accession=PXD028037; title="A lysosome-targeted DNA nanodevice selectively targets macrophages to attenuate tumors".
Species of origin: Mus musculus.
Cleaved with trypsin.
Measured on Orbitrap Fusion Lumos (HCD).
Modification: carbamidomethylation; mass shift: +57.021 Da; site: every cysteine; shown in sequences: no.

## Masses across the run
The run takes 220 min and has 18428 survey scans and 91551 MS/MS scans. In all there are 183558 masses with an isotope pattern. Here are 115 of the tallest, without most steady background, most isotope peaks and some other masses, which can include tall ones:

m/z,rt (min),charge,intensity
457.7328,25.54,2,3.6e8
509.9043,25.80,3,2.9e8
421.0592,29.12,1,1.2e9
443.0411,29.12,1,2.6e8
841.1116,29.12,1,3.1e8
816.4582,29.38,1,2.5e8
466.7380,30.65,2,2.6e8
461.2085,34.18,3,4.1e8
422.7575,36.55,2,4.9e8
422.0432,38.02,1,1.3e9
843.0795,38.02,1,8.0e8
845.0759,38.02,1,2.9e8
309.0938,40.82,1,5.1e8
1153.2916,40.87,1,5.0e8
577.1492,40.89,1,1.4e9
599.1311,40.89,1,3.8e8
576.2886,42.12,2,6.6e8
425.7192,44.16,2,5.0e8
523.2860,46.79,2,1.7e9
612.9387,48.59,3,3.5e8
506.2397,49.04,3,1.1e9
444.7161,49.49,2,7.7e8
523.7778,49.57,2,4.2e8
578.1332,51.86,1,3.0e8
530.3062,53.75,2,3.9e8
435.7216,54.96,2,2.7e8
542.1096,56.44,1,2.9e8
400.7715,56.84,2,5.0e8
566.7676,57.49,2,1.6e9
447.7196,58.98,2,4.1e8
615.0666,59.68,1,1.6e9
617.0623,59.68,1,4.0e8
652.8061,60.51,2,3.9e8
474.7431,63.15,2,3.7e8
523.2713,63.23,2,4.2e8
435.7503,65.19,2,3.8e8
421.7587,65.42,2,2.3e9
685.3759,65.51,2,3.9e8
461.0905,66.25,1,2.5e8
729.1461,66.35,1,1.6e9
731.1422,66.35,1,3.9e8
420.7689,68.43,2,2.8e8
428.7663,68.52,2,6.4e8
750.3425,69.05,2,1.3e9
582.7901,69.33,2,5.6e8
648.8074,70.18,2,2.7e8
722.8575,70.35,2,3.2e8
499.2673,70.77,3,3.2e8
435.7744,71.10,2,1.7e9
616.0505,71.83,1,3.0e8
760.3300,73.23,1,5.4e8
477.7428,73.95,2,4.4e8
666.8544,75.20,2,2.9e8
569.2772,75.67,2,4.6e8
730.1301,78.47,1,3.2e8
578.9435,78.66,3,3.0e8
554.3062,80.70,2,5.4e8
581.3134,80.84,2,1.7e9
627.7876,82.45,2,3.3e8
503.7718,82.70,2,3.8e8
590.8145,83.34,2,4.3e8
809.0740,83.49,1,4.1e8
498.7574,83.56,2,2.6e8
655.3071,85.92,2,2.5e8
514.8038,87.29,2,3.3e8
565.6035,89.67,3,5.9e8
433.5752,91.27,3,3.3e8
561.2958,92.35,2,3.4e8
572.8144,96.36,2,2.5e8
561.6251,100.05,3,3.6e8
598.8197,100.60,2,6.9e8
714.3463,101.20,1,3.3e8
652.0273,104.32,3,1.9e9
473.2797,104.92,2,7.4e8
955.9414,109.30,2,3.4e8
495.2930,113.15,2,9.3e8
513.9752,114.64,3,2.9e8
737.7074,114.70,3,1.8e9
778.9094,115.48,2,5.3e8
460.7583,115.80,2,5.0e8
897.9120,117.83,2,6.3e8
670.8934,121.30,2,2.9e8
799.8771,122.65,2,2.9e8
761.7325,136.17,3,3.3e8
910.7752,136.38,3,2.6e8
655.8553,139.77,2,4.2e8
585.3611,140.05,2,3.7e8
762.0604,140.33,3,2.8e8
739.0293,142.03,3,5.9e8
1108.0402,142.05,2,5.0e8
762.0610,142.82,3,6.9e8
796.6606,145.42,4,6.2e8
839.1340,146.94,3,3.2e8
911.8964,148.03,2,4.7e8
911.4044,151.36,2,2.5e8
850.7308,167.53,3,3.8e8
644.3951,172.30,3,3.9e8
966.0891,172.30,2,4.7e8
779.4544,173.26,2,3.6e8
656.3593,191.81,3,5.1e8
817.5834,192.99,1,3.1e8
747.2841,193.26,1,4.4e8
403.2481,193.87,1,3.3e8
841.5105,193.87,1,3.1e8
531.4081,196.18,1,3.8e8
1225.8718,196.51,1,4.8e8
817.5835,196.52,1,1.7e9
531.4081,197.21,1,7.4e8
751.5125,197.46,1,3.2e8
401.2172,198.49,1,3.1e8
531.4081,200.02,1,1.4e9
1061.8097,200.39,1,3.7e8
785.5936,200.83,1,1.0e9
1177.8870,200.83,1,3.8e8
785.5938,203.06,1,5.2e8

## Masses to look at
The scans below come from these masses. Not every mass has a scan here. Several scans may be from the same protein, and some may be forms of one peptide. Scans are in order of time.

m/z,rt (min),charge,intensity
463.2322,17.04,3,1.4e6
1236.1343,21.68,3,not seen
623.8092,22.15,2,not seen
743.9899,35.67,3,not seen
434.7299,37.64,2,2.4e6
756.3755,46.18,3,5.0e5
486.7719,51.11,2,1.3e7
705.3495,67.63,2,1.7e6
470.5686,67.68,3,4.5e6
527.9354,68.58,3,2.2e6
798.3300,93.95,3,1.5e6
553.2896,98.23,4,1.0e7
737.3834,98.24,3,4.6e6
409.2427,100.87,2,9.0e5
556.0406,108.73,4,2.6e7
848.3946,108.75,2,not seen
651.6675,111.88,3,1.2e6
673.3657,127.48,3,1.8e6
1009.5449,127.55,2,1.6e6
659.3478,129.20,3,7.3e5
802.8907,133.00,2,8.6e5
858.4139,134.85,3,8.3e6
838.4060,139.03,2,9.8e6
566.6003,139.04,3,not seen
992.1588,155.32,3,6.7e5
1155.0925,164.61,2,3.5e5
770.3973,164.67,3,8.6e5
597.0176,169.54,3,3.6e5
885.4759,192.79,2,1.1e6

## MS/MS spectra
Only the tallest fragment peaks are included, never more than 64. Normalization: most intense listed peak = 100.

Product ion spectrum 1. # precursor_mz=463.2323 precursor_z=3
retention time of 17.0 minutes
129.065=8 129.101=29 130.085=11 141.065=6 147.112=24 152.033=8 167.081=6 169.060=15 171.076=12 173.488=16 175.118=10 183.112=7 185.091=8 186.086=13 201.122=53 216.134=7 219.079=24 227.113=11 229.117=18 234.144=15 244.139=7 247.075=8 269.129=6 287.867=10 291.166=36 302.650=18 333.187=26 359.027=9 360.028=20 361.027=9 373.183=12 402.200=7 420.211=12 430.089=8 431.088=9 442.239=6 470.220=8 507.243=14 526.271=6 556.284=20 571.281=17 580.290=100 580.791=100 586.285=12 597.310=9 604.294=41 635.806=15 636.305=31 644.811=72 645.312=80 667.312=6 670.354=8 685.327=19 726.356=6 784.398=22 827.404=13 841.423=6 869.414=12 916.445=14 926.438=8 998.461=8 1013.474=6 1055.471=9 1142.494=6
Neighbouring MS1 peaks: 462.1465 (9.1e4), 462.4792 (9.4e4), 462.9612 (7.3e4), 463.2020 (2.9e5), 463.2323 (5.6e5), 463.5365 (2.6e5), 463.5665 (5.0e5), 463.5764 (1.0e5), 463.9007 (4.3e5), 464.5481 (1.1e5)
Annotated peaks:
147.112  y1
234.144  y2
291.166  y3
420.211  y4
507.243  y5
604.294  y6
302.650  y6^2
916.445  y9
580.290  y11^2
644.811  y12^2
229.117  b2
670.354  b6
784.398  b7
129.101  y1-H2O
130.085  y1-NH3
216.134  y2-H2O
402.200  y4-H2O
586.285  y6-H2O
571.281  y11-H2O^2
635.806  y12-H2O^2
636.305  y12-NH3^2
201.122  a2
167.081  internal PS-H2O
185.091  internal PS
244.139  internal SR
373.183  internal ESR
442.239  internal SRPT
580.791  y11^2 iso1
645.312  y12^2 iso1
Top hit: VESRPTNPSEGSK (firm)
Source protein: Trafficking protein particle complex subunit 9 (Trappc9, Q3U0M1)

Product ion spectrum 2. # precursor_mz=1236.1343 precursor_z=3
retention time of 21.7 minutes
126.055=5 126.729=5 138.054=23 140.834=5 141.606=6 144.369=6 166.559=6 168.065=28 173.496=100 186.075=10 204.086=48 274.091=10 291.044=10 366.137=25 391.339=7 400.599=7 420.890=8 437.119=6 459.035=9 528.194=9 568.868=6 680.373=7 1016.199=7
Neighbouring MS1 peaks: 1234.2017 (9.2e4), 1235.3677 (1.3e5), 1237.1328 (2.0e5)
Annotated peaks: no ion series assigned
Top hit: unidentified

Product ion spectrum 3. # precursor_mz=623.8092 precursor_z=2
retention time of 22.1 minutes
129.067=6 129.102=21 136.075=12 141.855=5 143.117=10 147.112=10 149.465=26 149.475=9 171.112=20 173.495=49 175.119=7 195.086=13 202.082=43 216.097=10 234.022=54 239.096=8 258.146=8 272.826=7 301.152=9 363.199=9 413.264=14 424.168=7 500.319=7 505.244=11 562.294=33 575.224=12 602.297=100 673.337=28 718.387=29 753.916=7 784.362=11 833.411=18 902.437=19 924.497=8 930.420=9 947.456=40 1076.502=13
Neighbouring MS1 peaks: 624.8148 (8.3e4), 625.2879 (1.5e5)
Annotated peaks:
147.112  y1
505.244  y4
602.297  y5
673.337  y6
902.437  y8
1076.502  y10
171.112  b2
258.146  b3
129.102  y1-H2O
784.362  y7-NH3
143.117  a2
Top hit: VASSTQAPPTCK (firm)
Source protein: RING finger protein 214 (Rnf214, Q8BFU3)
Apparently also in the isolation window: SNVNDGVAQSTR [z=2] - y1 175.119, b2 202.082, b3 301.152, y3 363.199, y5 562.294, y7 718.387, y8 833.411, y9 947.456

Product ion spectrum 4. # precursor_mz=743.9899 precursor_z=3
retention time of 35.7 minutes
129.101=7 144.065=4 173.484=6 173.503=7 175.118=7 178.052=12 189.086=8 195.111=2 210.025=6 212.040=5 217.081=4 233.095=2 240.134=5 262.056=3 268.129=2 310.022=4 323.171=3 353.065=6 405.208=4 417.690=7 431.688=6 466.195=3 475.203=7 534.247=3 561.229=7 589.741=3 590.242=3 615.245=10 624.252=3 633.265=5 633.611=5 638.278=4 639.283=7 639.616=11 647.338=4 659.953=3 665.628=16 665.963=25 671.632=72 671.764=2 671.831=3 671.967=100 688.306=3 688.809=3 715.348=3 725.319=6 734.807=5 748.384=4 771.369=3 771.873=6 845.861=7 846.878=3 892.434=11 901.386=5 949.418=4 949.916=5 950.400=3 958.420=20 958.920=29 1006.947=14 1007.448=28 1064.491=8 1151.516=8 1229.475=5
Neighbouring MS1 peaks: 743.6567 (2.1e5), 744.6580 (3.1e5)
Annotated peaks:
175.118  y1
405.208  y3
534.247  y4
647.338  y5
748.384  y6
892.434  y8
1007.448  y9
1064.491  y10
1151.516  y11
688.306  y13^2
845.861  y16^2
958.420  y18^2
639.283  y18^3
1006.947  y19^2
671.632  y19^3
217.081  b2
725.319  b7
901.386  y17-NH3^2
949.418  y18-H2O^2
949.916  y18-NH3^2
189.086  a2
323.171  internal PPQ
638.278  internal PPQGEE
639.616  y18^3 iso1
671.967  y19^3 iso1
688.809  y13^2 iso1
958.920  y18^2 iso1
Top hit: DTPPQGEESHSGDGSTLETER selected as M+1 (good)
Source protein: Condensin complex subunit 2 (Ncaph, Q8C156)

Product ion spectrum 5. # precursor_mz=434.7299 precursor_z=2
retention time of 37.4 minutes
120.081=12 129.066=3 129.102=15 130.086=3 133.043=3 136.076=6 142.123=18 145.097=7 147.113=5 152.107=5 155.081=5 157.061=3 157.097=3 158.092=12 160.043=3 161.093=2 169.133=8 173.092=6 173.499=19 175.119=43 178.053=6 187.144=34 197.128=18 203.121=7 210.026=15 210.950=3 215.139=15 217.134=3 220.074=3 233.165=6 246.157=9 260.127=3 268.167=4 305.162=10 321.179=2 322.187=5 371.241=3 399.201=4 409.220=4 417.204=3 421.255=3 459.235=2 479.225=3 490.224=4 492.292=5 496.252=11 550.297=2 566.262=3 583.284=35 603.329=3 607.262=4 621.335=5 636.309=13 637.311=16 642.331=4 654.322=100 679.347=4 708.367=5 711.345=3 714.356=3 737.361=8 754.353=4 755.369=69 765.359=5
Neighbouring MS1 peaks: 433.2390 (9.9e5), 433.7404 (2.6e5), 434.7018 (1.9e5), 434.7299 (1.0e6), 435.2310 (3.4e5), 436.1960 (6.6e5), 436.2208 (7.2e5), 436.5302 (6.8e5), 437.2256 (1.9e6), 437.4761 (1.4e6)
Annotated peaks:
175.119  y1
322.187  y2
409.220  y3
496.252  y4
583.284  y5
654.322  y6
755.369  y7
215.139  b2
158.092  y1-NH3
305.162  y2-NH3
479.225  y4-NH3
566.262  y5-NH3
636.309  y6-H2O
737.361  y7-H2O
197.128  b2-H2O
268.167  b3-H2O
187.144  a2
145.097  internal TA-CO
155.081  internal TA-H2O
173.092  internal TA
120.081  imm F
Top hit: ITASSSFR (firm)
Source protein: Endophilin-A2 (Sh3gl1, Q62419)

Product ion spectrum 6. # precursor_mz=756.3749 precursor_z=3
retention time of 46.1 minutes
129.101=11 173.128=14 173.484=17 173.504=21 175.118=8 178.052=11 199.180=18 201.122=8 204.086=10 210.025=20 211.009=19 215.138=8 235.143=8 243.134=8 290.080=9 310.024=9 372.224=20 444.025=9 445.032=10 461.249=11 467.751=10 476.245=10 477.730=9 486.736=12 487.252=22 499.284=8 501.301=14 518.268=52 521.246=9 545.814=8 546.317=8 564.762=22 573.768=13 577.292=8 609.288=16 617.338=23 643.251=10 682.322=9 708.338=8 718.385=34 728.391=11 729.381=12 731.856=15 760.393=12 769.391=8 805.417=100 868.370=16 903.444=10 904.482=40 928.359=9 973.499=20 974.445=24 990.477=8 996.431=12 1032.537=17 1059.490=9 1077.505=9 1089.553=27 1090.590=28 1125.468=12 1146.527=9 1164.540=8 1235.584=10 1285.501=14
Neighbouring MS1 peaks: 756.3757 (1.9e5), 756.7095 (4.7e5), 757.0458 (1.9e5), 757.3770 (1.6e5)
Annotated peaks:
175.118  y1
461.249  y4
518.268  y5
617.338  y6
718.385  y7
805.417  y8
904.482  y9
1032.537  y10
499.284  b5
729.381  b7
903.444  b9
990.477  b10
1077.505  b11
1164.540  b12
1235.584  b13
682.322  b14^2
731.856  b15^2
486.736  b10-H2O^2
1059.490  b11-H2O
1146.527  b12-H2O
573.768  b12-H2O^2
609.288  b13-H2O^2
173.128  internal TV-CO
201.122  internal TV
215.138  internal LE-CO
243.134  internal LE
Top hit: KGALETESSSSSAQVSTVGQASR (firm)
Source protein: Trinucleotide repeat-containing gene 6B protein (Tnrc6b, Q8BKI2)
Apparently also in the isolation window: ILCEQCMTSNQK [z=2] - y4 476.245, y5 577.292, y6 708.338, y7 868.370, y8 996.431, y9 1125.468, y10 1285.501

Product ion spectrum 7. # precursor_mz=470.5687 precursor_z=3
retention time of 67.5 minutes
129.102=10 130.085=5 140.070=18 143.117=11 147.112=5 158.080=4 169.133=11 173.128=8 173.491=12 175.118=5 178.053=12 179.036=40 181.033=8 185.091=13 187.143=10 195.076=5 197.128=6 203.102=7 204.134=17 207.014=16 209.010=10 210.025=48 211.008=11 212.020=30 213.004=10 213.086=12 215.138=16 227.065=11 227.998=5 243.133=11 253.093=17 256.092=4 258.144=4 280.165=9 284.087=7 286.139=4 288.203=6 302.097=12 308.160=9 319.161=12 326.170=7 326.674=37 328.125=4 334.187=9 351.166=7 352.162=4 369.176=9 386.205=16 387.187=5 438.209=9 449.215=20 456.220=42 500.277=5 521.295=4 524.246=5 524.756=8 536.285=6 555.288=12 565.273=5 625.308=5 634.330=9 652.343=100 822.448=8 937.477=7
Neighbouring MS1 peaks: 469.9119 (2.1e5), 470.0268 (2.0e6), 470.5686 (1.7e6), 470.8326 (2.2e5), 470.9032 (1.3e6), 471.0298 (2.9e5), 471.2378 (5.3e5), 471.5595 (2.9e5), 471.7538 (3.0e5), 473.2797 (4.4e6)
Annotated peaks:
147.112  y1
204.134  y2
319.161  y3
456.220  y4
555.288  y5
652.343  y6
326.674  y6^2
822.448  y8
937.477  y9
129.102  y1-H2O
130.085  y1-NH3
438.209  y4-H2O
634.330  y6-H2O
524.756  y10-H2O^2
213.086  b2-H2O
326.170  b3-H2O
203.102  a2
284.087  internal EDG-H2O
286.139  internal DGL
302.097  internal EDG
334.187  internal PVH
352.162  internal VHD
449.215  internal PVHD
Top hit: ETLEDGLPVHDGK (firm)
Source protein: Heme oxygenase 2 (Hmox2, O70252)

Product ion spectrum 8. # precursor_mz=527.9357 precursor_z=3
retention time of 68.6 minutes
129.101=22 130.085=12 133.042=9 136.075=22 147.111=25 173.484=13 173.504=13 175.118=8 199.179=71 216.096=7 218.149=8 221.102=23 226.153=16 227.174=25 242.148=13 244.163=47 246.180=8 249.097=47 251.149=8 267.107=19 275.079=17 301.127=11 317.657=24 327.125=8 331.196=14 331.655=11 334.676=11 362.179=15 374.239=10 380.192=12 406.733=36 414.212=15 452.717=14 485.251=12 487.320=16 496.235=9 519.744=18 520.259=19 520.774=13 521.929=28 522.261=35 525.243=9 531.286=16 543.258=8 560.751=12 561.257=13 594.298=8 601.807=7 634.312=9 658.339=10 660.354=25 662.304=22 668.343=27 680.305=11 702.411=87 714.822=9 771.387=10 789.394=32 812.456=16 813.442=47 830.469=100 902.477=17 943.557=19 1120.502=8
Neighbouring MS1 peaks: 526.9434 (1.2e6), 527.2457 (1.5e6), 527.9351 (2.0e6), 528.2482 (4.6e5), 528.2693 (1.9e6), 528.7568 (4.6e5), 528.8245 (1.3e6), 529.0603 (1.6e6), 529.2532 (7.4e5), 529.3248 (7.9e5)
Annotated peaks:
147.111  y1
244.163  y2
331.196  y3
660.354  y6
789.394  y7
902.477  y8
601.807  y10^2
658.339  y11^2
267.107  b2
380.192  b3
543.258  b4
680.305  b5
129.101  y1-H2O
130.085  y1-NH3
226.153  y2-H2O
771.387  y7-H2O
249.097  b2-H2O
362.179  b3-H2O
525.243  b4-H2O
662.304  b5-H2O
331.655  b5-H2O^2
452.717  b7-H2O^2
496.235  b8-H2O^2
1120.502  b9-H2O
560.751  b9-H2O^2
521.929  precursor-H2O^3
522.261  precursor-NH3^3
414.212  internal HLY
136.075  imm Y
561.257  b9-H2O^2 iso1
Top hit: EHLYHLESELSPK (firm)
Source protein: MYG1 exonuclease (Myg1, Q9JK81)
Apparently also in the isolation window: LLQSQLQVK [z=2] - b2 227.174, y2 246.180, y3 374.239, y4 487.320, y6 702.411, y7 830.469, y8 943.557

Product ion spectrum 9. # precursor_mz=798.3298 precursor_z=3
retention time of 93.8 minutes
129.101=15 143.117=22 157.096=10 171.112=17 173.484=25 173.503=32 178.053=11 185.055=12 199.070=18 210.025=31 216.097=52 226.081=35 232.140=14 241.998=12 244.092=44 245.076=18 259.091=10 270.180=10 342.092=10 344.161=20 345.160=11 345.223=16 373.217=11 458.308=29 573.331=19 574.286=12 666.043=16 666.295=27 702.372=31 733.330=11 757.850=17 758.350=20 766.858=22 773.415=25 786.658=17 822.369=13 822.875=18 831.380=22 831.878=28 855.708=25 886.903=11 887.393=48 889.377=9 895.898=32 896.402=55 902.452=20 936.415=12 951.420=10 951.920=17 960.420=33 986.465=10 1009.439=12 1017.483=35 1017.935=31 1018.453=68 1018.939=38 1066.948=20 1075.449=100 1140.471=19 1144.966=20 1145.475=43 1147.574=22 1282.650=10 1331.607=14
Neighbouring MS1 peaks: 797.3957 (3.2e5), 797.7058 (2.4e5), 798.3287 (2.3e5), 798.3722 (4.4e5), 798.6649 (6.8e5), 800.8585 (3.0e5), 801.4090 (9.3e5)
Annotated peaks:
232.140  y2
345.223  y3
458.308  y4
573.331  y5
702.372  y6
773.415  y7
902.452  y8
1017.483  y9
766.858  y13^2
831.380  y14^2
895.898  y15^2
960.420  y16^2
1017.935  y17^2
1075.449  y18^2
244.092  b2
757.850  y13-H2O^2
758.350  y13-NH3^2
822.369  y14-H2O^2
886.903  y15-H2O^2
887.393  y15-NH3^2
951.420  y16-H2O^2
226.081  b2-H2O
342.092  b3-NH3
216.097  a2
143.117  internal LG-CO
171.112  internal LG
245.076  internal ED
259.091  internal EE
822.875  y14-H2O^2 iso1
831.878  y14^2 iso1
896.402  y15^2 iso1
951.920  y16-H2O^2 iso1
Top hit: NEDDEEEEEEKDEAEDLLGR (firm)
Source protein: FACT complex subunit SPT16 (Supt16h, Q920B9)

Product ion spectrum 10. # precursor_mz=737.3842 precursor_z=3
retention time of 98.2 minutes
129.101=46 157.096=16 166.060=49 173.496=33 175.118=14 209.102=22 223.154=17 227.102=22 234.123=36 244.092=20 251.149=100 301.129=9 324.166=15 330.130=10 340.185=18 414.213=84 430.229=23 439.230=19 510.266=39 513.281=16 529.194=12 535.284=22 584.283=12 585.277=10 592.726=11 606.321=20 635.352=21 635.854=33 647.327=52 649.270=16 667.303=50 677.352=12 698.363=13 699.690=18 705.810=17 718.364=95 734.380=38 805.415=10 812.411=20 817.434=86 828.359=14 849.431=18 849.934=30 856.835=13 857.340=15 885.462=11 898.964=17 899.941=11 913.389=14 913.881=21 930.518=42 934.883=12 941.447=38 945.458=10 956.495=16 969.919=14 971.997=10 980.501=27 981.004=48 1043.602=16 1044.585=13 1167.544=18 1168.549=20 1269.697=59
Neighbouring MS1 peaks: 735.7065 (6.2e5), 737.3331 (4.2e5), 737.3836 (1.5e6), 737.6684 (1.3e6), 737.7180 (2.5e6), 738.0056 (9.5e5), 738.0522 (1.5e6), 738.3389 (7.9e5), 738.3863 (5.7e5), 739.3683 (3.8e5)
Annotated peaks:
175.118  y1
439.230  y3
510.266  y4
647.327  y5
324.166  y5^2
718.364  y6
817.434  y7
930.518  y8
1043.602  y9
1269.697  y11
635.352  y11^2
849.431  y15^2
898.964  y16^2
980.501  y17^2
699.690  y18^3
251.149  b2
414.213  b3
513.281  b4
698.363  b6
812.411  b7
941.447  b8
1167.544  b10
584.283  b10^2
971.997  y17-NH3^2
223.154  a2
129.101  internal VG-CO
157.096  internal VG
209.102  internal AH
227.102  internal EP
244.092  internal NE
301.129  internal HY
340.185  internal PEL
849.934  y15^2 iso1
981.004  y17^2 iso1
1168.549  b10 iso1
Top hit: IHYVGQNEPELLVAHAYTR (firm)
Source protein: Heme oxygenase 2 (Hmox2, O70252)

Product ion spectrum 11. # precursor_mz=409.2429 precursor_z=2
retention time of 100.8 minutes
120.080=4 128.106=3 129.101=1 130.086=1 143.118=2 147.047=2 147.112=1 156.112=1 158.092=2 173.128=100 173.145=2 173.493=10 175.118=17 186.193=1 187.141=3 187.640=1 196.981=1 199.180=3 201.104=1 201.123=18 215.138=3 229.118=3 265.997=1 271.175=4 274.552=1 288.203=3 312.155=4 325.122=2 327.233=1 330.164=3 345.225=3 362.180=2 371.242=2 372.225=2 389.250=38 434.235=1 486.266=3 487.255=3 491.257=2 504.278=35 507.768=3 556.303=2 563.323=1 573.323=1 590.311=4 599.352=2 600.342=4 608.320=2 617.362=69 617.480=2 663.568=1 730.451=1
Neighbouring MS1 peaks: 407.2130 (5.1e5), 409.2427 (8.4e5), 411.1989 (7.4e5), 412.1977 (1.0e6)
Annotated peaks:
175.118  y1
288.203  y2
389.250  y3
504.278  y4
617.362  y5
730.451  y6
201.123  b2
158.092  y1-NH3
271.175  y2-NH3
371.242  y3-H2O
372.225  y3-NH3
486.266  y4-H2O
487.255  y4-NH3
599.352  y5-H2O
173.128  a2
215.138  internal TL
229.118  internal LD
312.155  internal LDT-H2O
330.164  internal LDT
Top hit: SLLDTLR (firm)
Source protein: Serine/threonine-protein phosphatase 4 regulatory subunit 1 (Ppp4r1, Q8K2V1)

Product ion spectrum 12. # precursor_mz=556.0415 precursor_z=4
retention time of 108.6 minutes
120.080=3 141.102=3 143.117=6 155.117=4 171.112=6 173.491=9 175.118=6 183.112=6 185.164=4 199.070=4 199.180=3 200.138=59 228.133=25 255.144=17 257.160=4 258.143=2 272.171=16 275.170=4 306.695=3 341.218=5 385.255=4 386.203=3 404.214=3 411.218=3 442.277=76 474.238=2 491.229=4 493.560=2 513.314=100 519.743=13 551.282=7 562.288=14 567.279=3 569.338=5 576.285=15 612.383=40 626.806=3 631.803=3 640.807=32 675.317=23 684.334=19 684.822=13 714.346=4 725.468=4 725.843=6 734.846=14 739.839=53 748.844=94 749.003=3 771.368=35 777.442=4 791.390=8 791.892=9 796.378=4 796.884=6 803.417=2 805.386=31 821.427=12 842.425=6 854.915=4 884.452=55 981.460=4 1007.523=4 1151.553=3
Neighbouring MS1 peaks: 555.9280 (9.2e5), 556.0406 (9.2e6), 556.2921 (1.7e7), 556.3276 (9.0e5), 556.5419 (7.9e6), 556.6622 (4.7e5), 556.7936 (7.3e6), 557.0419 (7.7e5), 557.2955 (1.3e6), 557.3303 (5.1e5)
Annotated peaks: no ion series assigned
Top hit: no confident match

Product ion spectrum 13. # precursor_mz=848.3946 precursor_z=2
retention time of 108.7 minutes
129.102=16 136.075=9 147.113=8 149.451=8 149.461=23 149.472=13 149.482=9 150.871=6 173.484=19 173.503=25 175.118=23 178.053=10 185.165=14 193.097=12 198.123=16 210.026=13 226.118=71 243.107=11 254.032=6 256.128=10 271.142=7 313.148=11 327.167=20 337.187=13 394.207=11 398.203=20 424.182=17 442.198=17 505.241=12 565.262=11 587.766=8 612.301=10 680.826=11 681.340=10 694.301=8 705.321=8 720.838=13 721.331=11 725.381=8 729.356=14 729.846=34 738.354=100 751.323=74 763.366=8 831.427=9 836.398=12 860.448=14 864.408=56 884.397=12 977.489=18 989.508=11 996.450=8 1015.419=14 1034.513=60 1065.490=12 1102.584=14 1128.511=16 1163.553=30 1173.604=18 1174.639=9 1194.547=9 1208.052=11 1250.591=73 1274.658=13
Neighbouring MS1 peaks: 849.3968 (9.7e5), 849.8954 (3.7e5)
Annotated peaks:
175.118  y1
565.262  y4
694.301  y5
751.323  y6
864.408  y7
977.489  y8
1034.513  y9
1163.553  y10
1250.591  y11
738.354  y13^2
680.826  y12-H2O^2
729.356  y13-H2O^2
729.846  y13-NH3^2
193.097  a2
198.123  internal PQ-CO
226.118  internal PQ
313.148  internal PQS
612.301  internal PQSEGL
136.075  imm Y
Top hit: GYPQSEGLLGECMVR (firm)
Source protein: Endophilin-A2 (Sh3gl1, Q62419)

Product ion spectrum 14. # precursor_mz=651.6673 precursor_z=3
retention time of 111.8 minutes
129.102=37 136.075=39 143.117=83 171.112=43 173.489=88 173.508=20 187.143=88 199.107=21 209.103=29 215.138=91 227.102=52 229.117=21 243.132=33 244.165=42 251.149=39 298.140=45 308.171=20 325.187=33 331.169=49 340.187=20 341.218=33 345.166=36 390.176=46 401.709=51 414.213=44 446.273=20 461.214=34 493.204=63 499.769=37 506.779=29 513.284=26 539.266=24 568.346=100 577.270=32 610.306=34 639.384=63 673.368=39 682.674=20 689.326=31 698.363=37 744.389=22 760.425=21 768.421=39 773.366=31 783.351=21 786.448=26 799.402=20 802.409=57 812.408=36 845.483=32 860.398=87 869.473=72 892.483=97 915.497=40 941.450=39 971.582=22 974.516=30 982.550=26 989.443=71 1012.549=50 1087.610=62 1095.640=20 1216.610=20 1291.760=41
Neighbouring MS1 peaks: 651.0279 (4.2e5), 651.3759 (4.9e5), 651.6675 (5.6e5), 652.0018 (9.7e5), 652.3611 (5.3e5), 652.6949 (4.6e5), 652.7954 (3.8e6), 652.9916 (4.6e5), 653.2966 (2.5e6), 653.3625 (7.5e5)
Relative to scan 10, this peptide measures about 257.15 Da lighter. Shared peaks include scan 10's b2, b3, b4, b6, b7 and b8. Moved by the same mass: that scan's y5 to 390.176 (y3 here), y6 to 461.214 (y4 here), y8 to 673.368 (y6 here), y9 to 786.448 (y7 here), y11 to 1012.549 (y9 here).
Annotated peaks:
390.176  y3
461.214  y4
673.368  y6
786.448  y7
915.497  y8
1012.549  y9
506.779  y9^2
251.149  b2
414.213  b3
513.284  b4
698.363  b6
812.408  b7
941.450  b8
136.075  imm Y
Top hit: IHYVGQNEPELLVAHAY (firm)
Source protein: Heme oxygenase 2 (Hmox2, O70252)

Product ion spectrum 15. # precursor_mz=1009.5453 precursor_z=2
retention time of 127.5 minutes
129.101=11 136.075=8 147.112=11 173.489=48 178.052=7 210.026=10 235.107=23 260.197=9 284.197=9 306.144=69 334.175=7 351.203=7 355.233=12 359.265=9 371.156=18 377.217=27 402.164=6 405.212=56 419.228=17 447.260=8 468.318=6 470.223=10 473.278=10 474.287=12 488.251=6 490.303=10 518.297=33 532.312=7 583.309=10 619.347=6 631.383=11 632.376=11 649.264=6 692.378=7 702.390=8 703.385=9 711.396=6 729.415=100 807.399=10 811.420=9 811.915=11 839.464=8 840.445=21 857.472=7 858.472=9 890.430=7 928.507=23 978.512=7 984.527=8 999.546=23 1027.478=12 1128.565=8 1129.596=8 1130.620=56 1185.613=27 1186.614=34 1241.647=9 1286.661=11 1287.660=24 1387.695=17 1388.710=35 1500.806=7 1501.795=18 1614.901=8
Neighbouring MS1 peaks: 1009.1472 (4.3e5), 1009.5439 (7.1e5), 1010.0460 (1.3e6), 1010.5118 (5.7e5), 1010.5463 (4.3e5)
Annotated peaks:
147.112  y1
260.197  y2
359.265  y3
474.287  y4
729.415  y7
857.472  y8
928.507  y9
999.546  y10
1185.613  y12
1286.661  y13
1387.695  y14
1500.806  y15
235.107  b2
306.144  b3
405.212  b4
518.297  b5
631.383  b6
129.101  y1-H2O
711.396  y7-H2O
839.464  y8-H2O
840.445  y8-NH3
377.217  a4
490.303  a5
284.197  internal AVI
334.175  internal YAV
371.156  internal PSAD
447.260  internal YAVI
470.223  internal PSADV
583.309  internal PSADVL
136.075  imm Y
1186.614  y12 iso1
Top hit: AYAVILTTGEAAQPSADVLK (firm)
Source protein: Receptor-type tyrosine-protein phosphatase eta (Ptprj, Q64455)

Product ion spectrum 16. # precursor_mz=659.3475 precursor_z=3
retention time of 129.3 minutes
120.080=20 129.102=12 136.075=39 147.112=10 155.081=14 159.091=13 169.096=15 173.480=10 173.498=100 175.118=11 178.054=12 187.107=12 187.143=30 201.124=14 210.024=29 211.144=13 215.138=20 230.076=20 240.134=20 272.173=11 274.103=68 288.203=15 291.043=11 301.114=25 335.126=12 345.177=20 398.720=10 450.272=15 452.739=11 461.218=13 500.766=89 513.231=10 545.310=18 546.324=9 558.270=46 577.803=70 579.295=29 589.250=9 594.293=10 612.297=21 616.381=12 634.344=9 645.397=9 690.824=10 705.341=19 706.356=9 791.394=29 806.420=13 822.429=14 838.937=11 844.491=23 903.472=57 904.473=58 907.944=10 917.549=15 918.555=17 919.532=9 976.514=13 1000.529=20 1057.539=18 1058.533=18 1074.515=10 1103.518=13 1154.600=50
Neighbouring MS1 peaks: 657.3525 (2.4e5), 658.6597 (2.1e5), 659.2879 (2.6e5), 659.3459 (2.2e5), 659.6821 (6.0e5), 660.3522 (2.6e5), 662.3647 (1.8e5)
Annotated peaks:
175.118  y1
579.295  y5
806.420  y7
903.472  y8
1000.529  y9
500.766  y9^2
1057.539  y10
1154.600  y11
577.803  y11^2
634.344  y12^2
274.103  b3
612.297  b7
822.429  b9
976.514  b11
461.218  y4-NH3
594.293  b7-H2O
240.134  internal PAA
450.272  internal PAAPL
904.473  y8 iso1
1058.533  y10 iso1
Top hit: TGDVPAAPLPGPPNITMATR (firm)
Source protein: Serine/threonine-protein phosphatase 4 regulatory subunit 1 (Ppp4r1, Q8K2V1)

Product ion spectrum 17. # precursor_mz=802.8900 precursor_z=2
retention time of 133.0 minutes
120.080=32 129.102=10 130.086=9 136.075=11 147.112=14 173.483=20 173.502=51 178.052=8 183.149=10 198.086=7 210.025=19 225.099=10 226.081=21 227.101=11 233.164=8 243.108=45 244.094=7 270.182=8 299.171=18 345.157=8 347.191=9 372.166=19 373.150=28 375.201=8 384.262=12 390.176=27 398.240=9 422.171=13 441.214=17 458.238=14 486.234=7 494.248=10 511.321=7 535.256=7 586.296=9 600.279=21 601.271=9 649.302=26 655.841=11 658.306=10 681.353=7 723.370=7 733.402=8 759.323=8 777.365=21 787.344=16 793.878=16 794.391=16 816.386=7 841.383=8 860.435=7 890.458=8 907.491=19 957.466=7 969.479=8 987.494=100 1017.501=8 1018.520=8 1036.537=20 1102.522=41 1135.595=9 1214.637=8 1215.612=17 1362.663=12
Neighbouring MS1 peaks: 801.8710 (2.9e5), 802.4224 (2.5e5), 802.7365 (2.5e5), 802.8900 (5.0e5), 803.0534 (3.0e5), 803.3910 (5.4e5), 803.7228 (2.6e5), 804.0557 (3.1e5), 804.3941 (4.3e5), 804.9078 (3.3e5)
Annotated peaks:
147.112  y1
422.171  y3
535.256  y4
649.302  y5
777.365  y6
987.494  y8
494.248  y8^2
1102.522  y9
1215.612  y10
1362.663  y11
243.108  b2
390.176  b3
129.102  y1-H2O
130.086  y1-NH3
969.479  y8-H2O
225.099  b2-H2O
226.081  b2-NH3
372.166  b3-H2O
373.150  b3-NH3
486.234  b4-NH3
600.279  b5-H2O
601.271  b5-NH3
793.878  precursor-H2O^2
794.391  precursor-NH3^2
375.201  internal NFI
120.080  imm F
Top hit: QNFIDPLQNLCDK (firm)
Source protein: Endophilin-A2 (Sh3gl1, Q62419)

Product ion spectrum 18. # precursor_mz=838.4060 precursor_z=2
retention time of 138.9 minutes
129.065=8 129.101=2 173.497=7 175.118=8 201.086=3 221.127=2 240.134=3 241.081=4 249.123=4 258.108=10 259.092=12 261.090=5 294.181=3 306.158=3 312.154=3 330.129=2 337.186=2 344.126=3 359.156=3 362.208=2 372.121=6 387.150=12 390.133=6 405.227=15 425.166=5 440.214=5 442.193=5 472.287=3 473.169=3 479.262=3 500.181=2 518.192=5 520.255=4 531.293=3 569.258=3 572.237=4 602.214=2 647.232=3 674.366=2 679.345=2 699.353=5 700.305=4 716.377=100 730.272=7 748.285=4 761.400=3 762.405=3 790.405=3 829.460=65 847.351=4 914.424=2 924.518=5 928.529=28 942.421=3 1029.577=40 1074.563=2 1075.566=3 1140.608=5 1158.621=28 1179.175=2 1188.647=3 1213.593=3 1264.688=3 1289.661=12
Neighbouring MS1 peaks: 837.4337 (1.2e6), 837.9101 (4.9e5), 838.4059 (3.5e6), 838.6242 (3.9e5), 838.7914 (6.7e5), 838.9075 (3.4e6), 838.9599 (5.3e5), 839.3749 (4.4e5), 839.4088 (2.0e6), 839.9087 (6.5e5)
Annotated peaks:
175.118  y1
306.158  y2
405.227  y3
520.255  y4
716.377  y6
829.460  y7
928.529  y8
1029.577  y9
1158.621  y10
1289.661  y11
129.065  b2
258.108  b3
387.150  b4
518.192  b5
647.232  b6
748.285  b7
847.351  b8
699.353  y6-NH3
1140.608  y10-H2O
500.181  b5-H2O
730.272  b7-H2O
942.421  b9-H2O
359.156  a4
201.086  internal AE
241.081  internal EE-H2O
259.092  internal EE
261.090  internal EM
312.154  internal PVD
330.129  internal AEE
372.121  internal EEM-H2O
390.133  internal EEM
Top hit: GAEEMETVIPVDVMR (firm)
Source protein: Parkinson disease protein 7 homolog (Park7, Q99LX0)
Apparently also in the isolation window: STQVALEALSAMPTVR [z=2] - y4 472.287, y6 674.366, y7 761.400, y10 1074.563

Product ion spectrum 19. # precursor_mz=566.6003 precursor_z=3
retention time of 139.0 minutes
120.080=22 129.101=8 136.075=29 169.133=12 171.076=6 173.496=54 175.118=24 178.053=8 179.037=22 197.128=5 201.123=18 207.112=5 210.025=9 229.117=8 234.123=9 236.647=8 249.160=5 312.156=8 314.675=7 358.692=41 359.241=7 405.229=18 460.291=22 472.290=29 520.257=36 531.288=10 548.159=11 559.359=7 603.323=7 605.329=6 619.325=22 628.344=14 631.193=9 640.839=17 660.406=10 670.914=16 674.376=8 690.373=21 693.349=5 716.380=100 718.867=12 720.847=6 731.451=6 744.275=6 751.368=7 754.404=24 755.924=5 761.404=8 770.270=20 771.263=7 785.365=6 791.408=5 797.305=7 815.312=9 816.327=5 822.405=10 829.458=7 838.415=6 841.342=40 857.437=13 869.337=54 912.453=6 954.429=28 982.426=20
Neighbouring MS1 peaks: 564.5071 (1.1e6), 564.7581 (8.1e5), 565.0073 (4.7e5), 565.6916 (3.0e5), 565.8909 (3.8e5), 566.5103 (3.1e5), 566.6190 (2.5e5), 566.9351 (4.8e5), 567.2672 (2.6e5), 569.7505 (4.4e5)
Compared with scan 18, this peptide measures about 21.98 Da heavier. Shared peaks include scan 18's y1, y3, y4, y6 and y7. Moved by the same mass: that scan's b7 to 770.270, b8 to 869.337.
Annotated peaks:
175.118  y1
405.229  y3
520.257  y4
619.325  y5
716.380  y6
358.692  y6^2
829.458  y7
720.847  y12^2
785.365  y13^2
770.270  b7
869.337  b8
982.426  b9
841.342  a8
954.429  a9
312.156  internal PVD
Top hit: GAEEMETVIPVDVMR with a sodium ion in place of a proton (+21.982 Da) (unlocalised) (good)
Source protein: Parkinson disease protein 7 homolog (Park7, Q99LX0)

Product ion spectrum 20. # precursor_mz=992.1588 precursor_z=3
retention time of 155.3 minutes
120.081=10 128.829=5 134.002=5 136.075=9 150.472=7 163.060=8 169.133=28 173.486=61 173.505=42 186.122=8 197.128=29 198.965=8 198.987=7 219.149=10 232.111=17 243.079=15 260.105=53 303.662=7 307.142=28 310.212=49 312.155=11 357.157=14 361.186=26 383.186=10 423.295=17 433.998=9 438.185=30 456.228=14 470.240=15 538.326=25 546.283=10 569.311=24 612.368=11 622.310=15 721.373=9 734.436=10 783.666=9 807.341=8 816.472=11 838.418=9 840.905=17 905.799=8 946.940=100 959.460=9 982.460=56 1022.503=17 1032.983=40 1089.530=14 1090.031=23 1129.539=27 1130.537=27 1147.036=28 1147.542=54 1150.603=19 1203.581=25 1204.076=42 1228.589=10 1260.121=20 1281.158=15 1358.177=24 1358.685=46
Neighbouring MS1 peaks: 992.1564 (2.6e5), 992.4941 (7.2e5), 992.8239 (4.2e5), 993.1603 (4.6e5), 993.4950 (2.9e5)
Annotated peaks:
307.142  y2
438.185  y3
622.310  y5
721.373  y6
361.186  y6^2
1022.503  y9
1150.603  y10
840.905  y15^2
946.940  y17^2
982.460  y18^2
1032.983  y19^2
1089.530  y20^2
1147.036  y21^2
1203.581  y22^2
1260.121  y23^2
1358.177  y25^2
260.105  b2
357.157  b3
456.228  b4
569.311  b5
1204.076  b23-NH3^2
232.111  a2
169.133  internal PV-CO
197.128  internal PV
310.212  internal PVL
423.295  internal PVLI
470.240  internal CPVL
538.326  internal PVLID
1090.031  y20^2 iso1
1147.542  y21^2 iso1
1358.685  y25^2 iso1
Top hit: VCPVLIDLTAPDSNDDVKTEAVAIMCK (firm)
Source protein: Serine/threonine-protein phosphatase 4 regulatory subunit 1 (Ppp4r1, Q8K2V1)

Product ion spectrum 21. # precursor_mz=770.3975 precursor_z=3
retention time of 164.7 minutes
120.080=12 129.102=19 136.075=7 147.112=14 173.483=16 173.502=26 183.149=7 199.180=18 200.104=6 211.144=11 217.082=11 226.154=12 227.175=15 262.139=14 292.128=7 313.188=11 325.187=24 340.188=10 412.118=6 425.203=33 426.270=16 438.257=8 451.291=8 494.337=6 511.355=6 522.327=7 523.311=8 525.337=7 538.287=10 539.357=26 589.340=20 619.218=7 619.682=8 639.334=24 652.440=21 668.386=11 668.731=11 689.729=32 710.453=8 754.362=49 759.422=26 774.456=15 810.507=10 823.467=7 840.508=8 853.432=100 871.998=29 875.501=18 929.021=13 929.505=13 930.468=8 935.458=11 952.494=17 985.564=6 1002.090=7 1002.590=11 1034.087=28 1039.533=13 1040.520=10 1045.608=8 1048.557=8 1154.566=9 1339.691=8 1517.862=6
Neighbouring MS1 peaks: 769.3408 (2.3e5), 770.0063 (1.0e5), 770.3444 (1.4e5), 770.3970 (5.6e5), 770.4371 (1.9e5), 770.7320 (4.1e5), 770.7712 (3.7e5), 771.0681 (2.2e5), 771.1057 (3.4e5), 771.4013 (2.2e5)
Annotated peaks:
147.112  y1
262.139  y2
425.203  y3
538.287  y4
639.334  y5
754.362  y6
853.432  y7
952.494  y8
1039.533  y9
1154.566  y10
227.175  b2
426.270  b4
539.357  b5
652.440  b6
810.507  b8
129.102  y1-H2O
935.458  y8-NH3
522.327  b5-NH3
1339.691  b13-H2O
199.180  a2
200.104  internal AQ
217.082  internal SE
313.188  internal LAQ
136.075  imm Y
Top hit: LLAQLLGTSEEDSVVDTIYDK (firm)
Source protein: MYG1 exonuclease (Myg1, Q9JK81)

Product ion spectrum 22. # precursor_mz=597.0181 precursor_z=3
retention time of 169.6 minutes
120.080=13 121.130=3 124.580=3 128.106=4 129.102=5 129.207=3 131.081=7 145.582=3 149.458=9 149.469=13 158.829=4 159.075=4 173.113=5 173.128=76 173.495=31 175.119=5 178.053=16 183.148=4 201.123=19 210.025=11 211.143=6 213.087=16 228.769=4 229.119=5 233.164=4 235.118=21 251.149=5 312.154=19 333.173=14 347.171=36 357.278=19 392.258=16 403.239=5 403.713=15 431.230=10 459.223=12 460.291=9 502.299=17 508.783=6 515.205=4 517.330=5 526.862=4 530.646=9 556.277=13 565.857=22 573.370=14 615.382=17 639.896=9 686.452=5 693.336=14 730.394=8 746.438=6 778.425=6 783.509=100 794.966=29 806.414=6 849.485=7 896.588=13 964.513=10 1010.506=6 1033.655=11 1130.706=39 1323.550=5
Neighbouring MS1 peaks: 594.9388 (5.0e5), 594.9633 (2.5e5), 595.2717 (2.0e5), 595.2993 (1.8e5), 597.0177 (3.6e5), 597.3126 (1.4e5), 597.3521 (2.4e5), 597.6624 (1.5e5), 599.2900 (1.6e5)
Annotated peaks: no ion series assigned
Top hit: not identified

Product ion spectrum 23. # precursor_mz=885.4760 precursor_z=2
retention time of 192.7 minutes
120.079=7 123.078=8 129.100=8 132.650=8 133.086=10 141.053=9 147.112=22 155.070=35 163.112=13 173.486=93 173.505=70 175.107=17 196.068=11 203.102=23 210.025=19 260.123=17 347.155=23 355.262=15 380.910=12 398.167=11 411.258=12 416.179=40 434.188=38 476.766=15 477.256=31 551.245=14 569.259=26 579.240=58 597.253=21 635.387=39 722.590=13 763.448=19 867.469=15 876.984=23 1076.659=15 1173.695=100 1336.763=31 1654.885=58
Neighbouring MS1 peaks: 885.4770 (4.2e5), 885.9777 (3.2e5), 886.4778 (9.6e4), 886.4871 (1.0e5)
Annotated peaks: no ion series assigned
Top hit: not identified

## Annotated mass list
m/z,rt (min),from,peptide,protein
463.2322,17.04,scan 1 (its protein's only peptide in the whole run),VESRPTNPSEGSK,Trappc9 (rests on one peptide)
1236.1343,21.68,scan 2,not assigned,-
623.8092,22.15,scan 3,VASSTQAPPTCK,Rnf214
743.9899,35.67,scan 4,DTPPQGEESHSGDGSTLETER selected as M+1,Ncaph
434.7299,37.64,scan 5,ITASSSFR,Sh3gl1
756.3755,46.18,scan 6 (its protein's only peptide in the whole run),KGALETESSSSSAQVSTVGQASR,Tnrc6b (rests on one peptide)
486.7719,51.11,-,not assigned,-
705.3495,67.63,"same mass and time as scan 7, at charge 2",ETLEDGLPVHDGK,Hmox2
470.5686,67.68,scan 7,ETLEDGLPVHDGK,Hmox2
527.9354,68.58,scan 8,EHLYHLESELSPK,Myg1
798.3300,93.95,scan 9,NEDDEEEEEEKDEAEDLLGR,Supt16h
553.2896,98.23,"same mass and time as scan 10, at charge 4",IHYVGQNEPELLVAHAYTR,Hmox2
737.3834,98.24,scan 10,IHYVGQNEPELLVAHAYTR,Hmox2
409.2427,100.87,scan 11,SLLDTLR,Ppp4r1
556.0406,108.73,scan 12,not assigned,-
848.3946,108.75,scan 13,GYPQSEGLLGECMVR,Sh3gl1
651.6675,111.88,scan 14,IHYVGQNEPELLVAHAY,Hmox2
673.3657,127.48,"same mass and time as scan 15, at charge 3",AYAVILTTGEAAQPSADVLK,Ptprj
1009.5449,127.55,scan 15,AYAVILTTGEAAQPSADVLK,Ptprj
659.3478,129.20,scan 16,TGDVPAAPLPGPPNITMATR,Ppp4r1
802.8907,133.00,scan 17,QNFIDPLQNLCDK,Sh3gl1
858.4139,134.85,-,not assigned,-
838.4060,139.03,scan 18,GAEEMETVIPVDVMR,Park7
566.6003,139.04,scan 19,"GAEEMETVIPVDVMR, carrying a sodium ion in place of a proton (+21.982 Da) at an undetermined site",Park7
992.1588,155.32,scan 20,VCPVLIDLTAPDSNDDVKTEAVAIMCK,Ppp4r1
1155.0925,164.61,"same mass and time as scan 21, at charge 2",LLAQLLGTSEEDSVVDTIYDK,Myg1
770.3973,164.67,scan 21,LLAQLLGTSEEDSVVDTIYDK,Myg1
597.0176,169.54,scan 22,not assigned,-
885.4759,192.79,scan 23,not assigned,-

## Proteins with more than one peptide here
- Scans 5, 13 and 17: 3 peptides of Endophilin-A2 (Sh3gl1, Q62419). These scans cover residues 85-99, 137-149 and 283-290 of its 368 residues.
- Scans 7, 10 and 14: 3 peptides of Heme oxygenase 2 (Hmox2, O70252). These scans cover residues 137-155 and 246-258 of its 315 residues.
- Scans 8 and 21: 2 peptides of MYG1 exonuclease (Myg1, Q9JK81). These scans cover residues 142-162 and 273-285 of its 380 residues.
- Scans 11, 16 and 20: 3 peptides of Serine/threonine-protein phosphatase 4 regulatory subunit 1 (Ppp4r1, Q8K2V1). These scans cover residues 69-75, 173-199 and 486-505 of its 951 residues.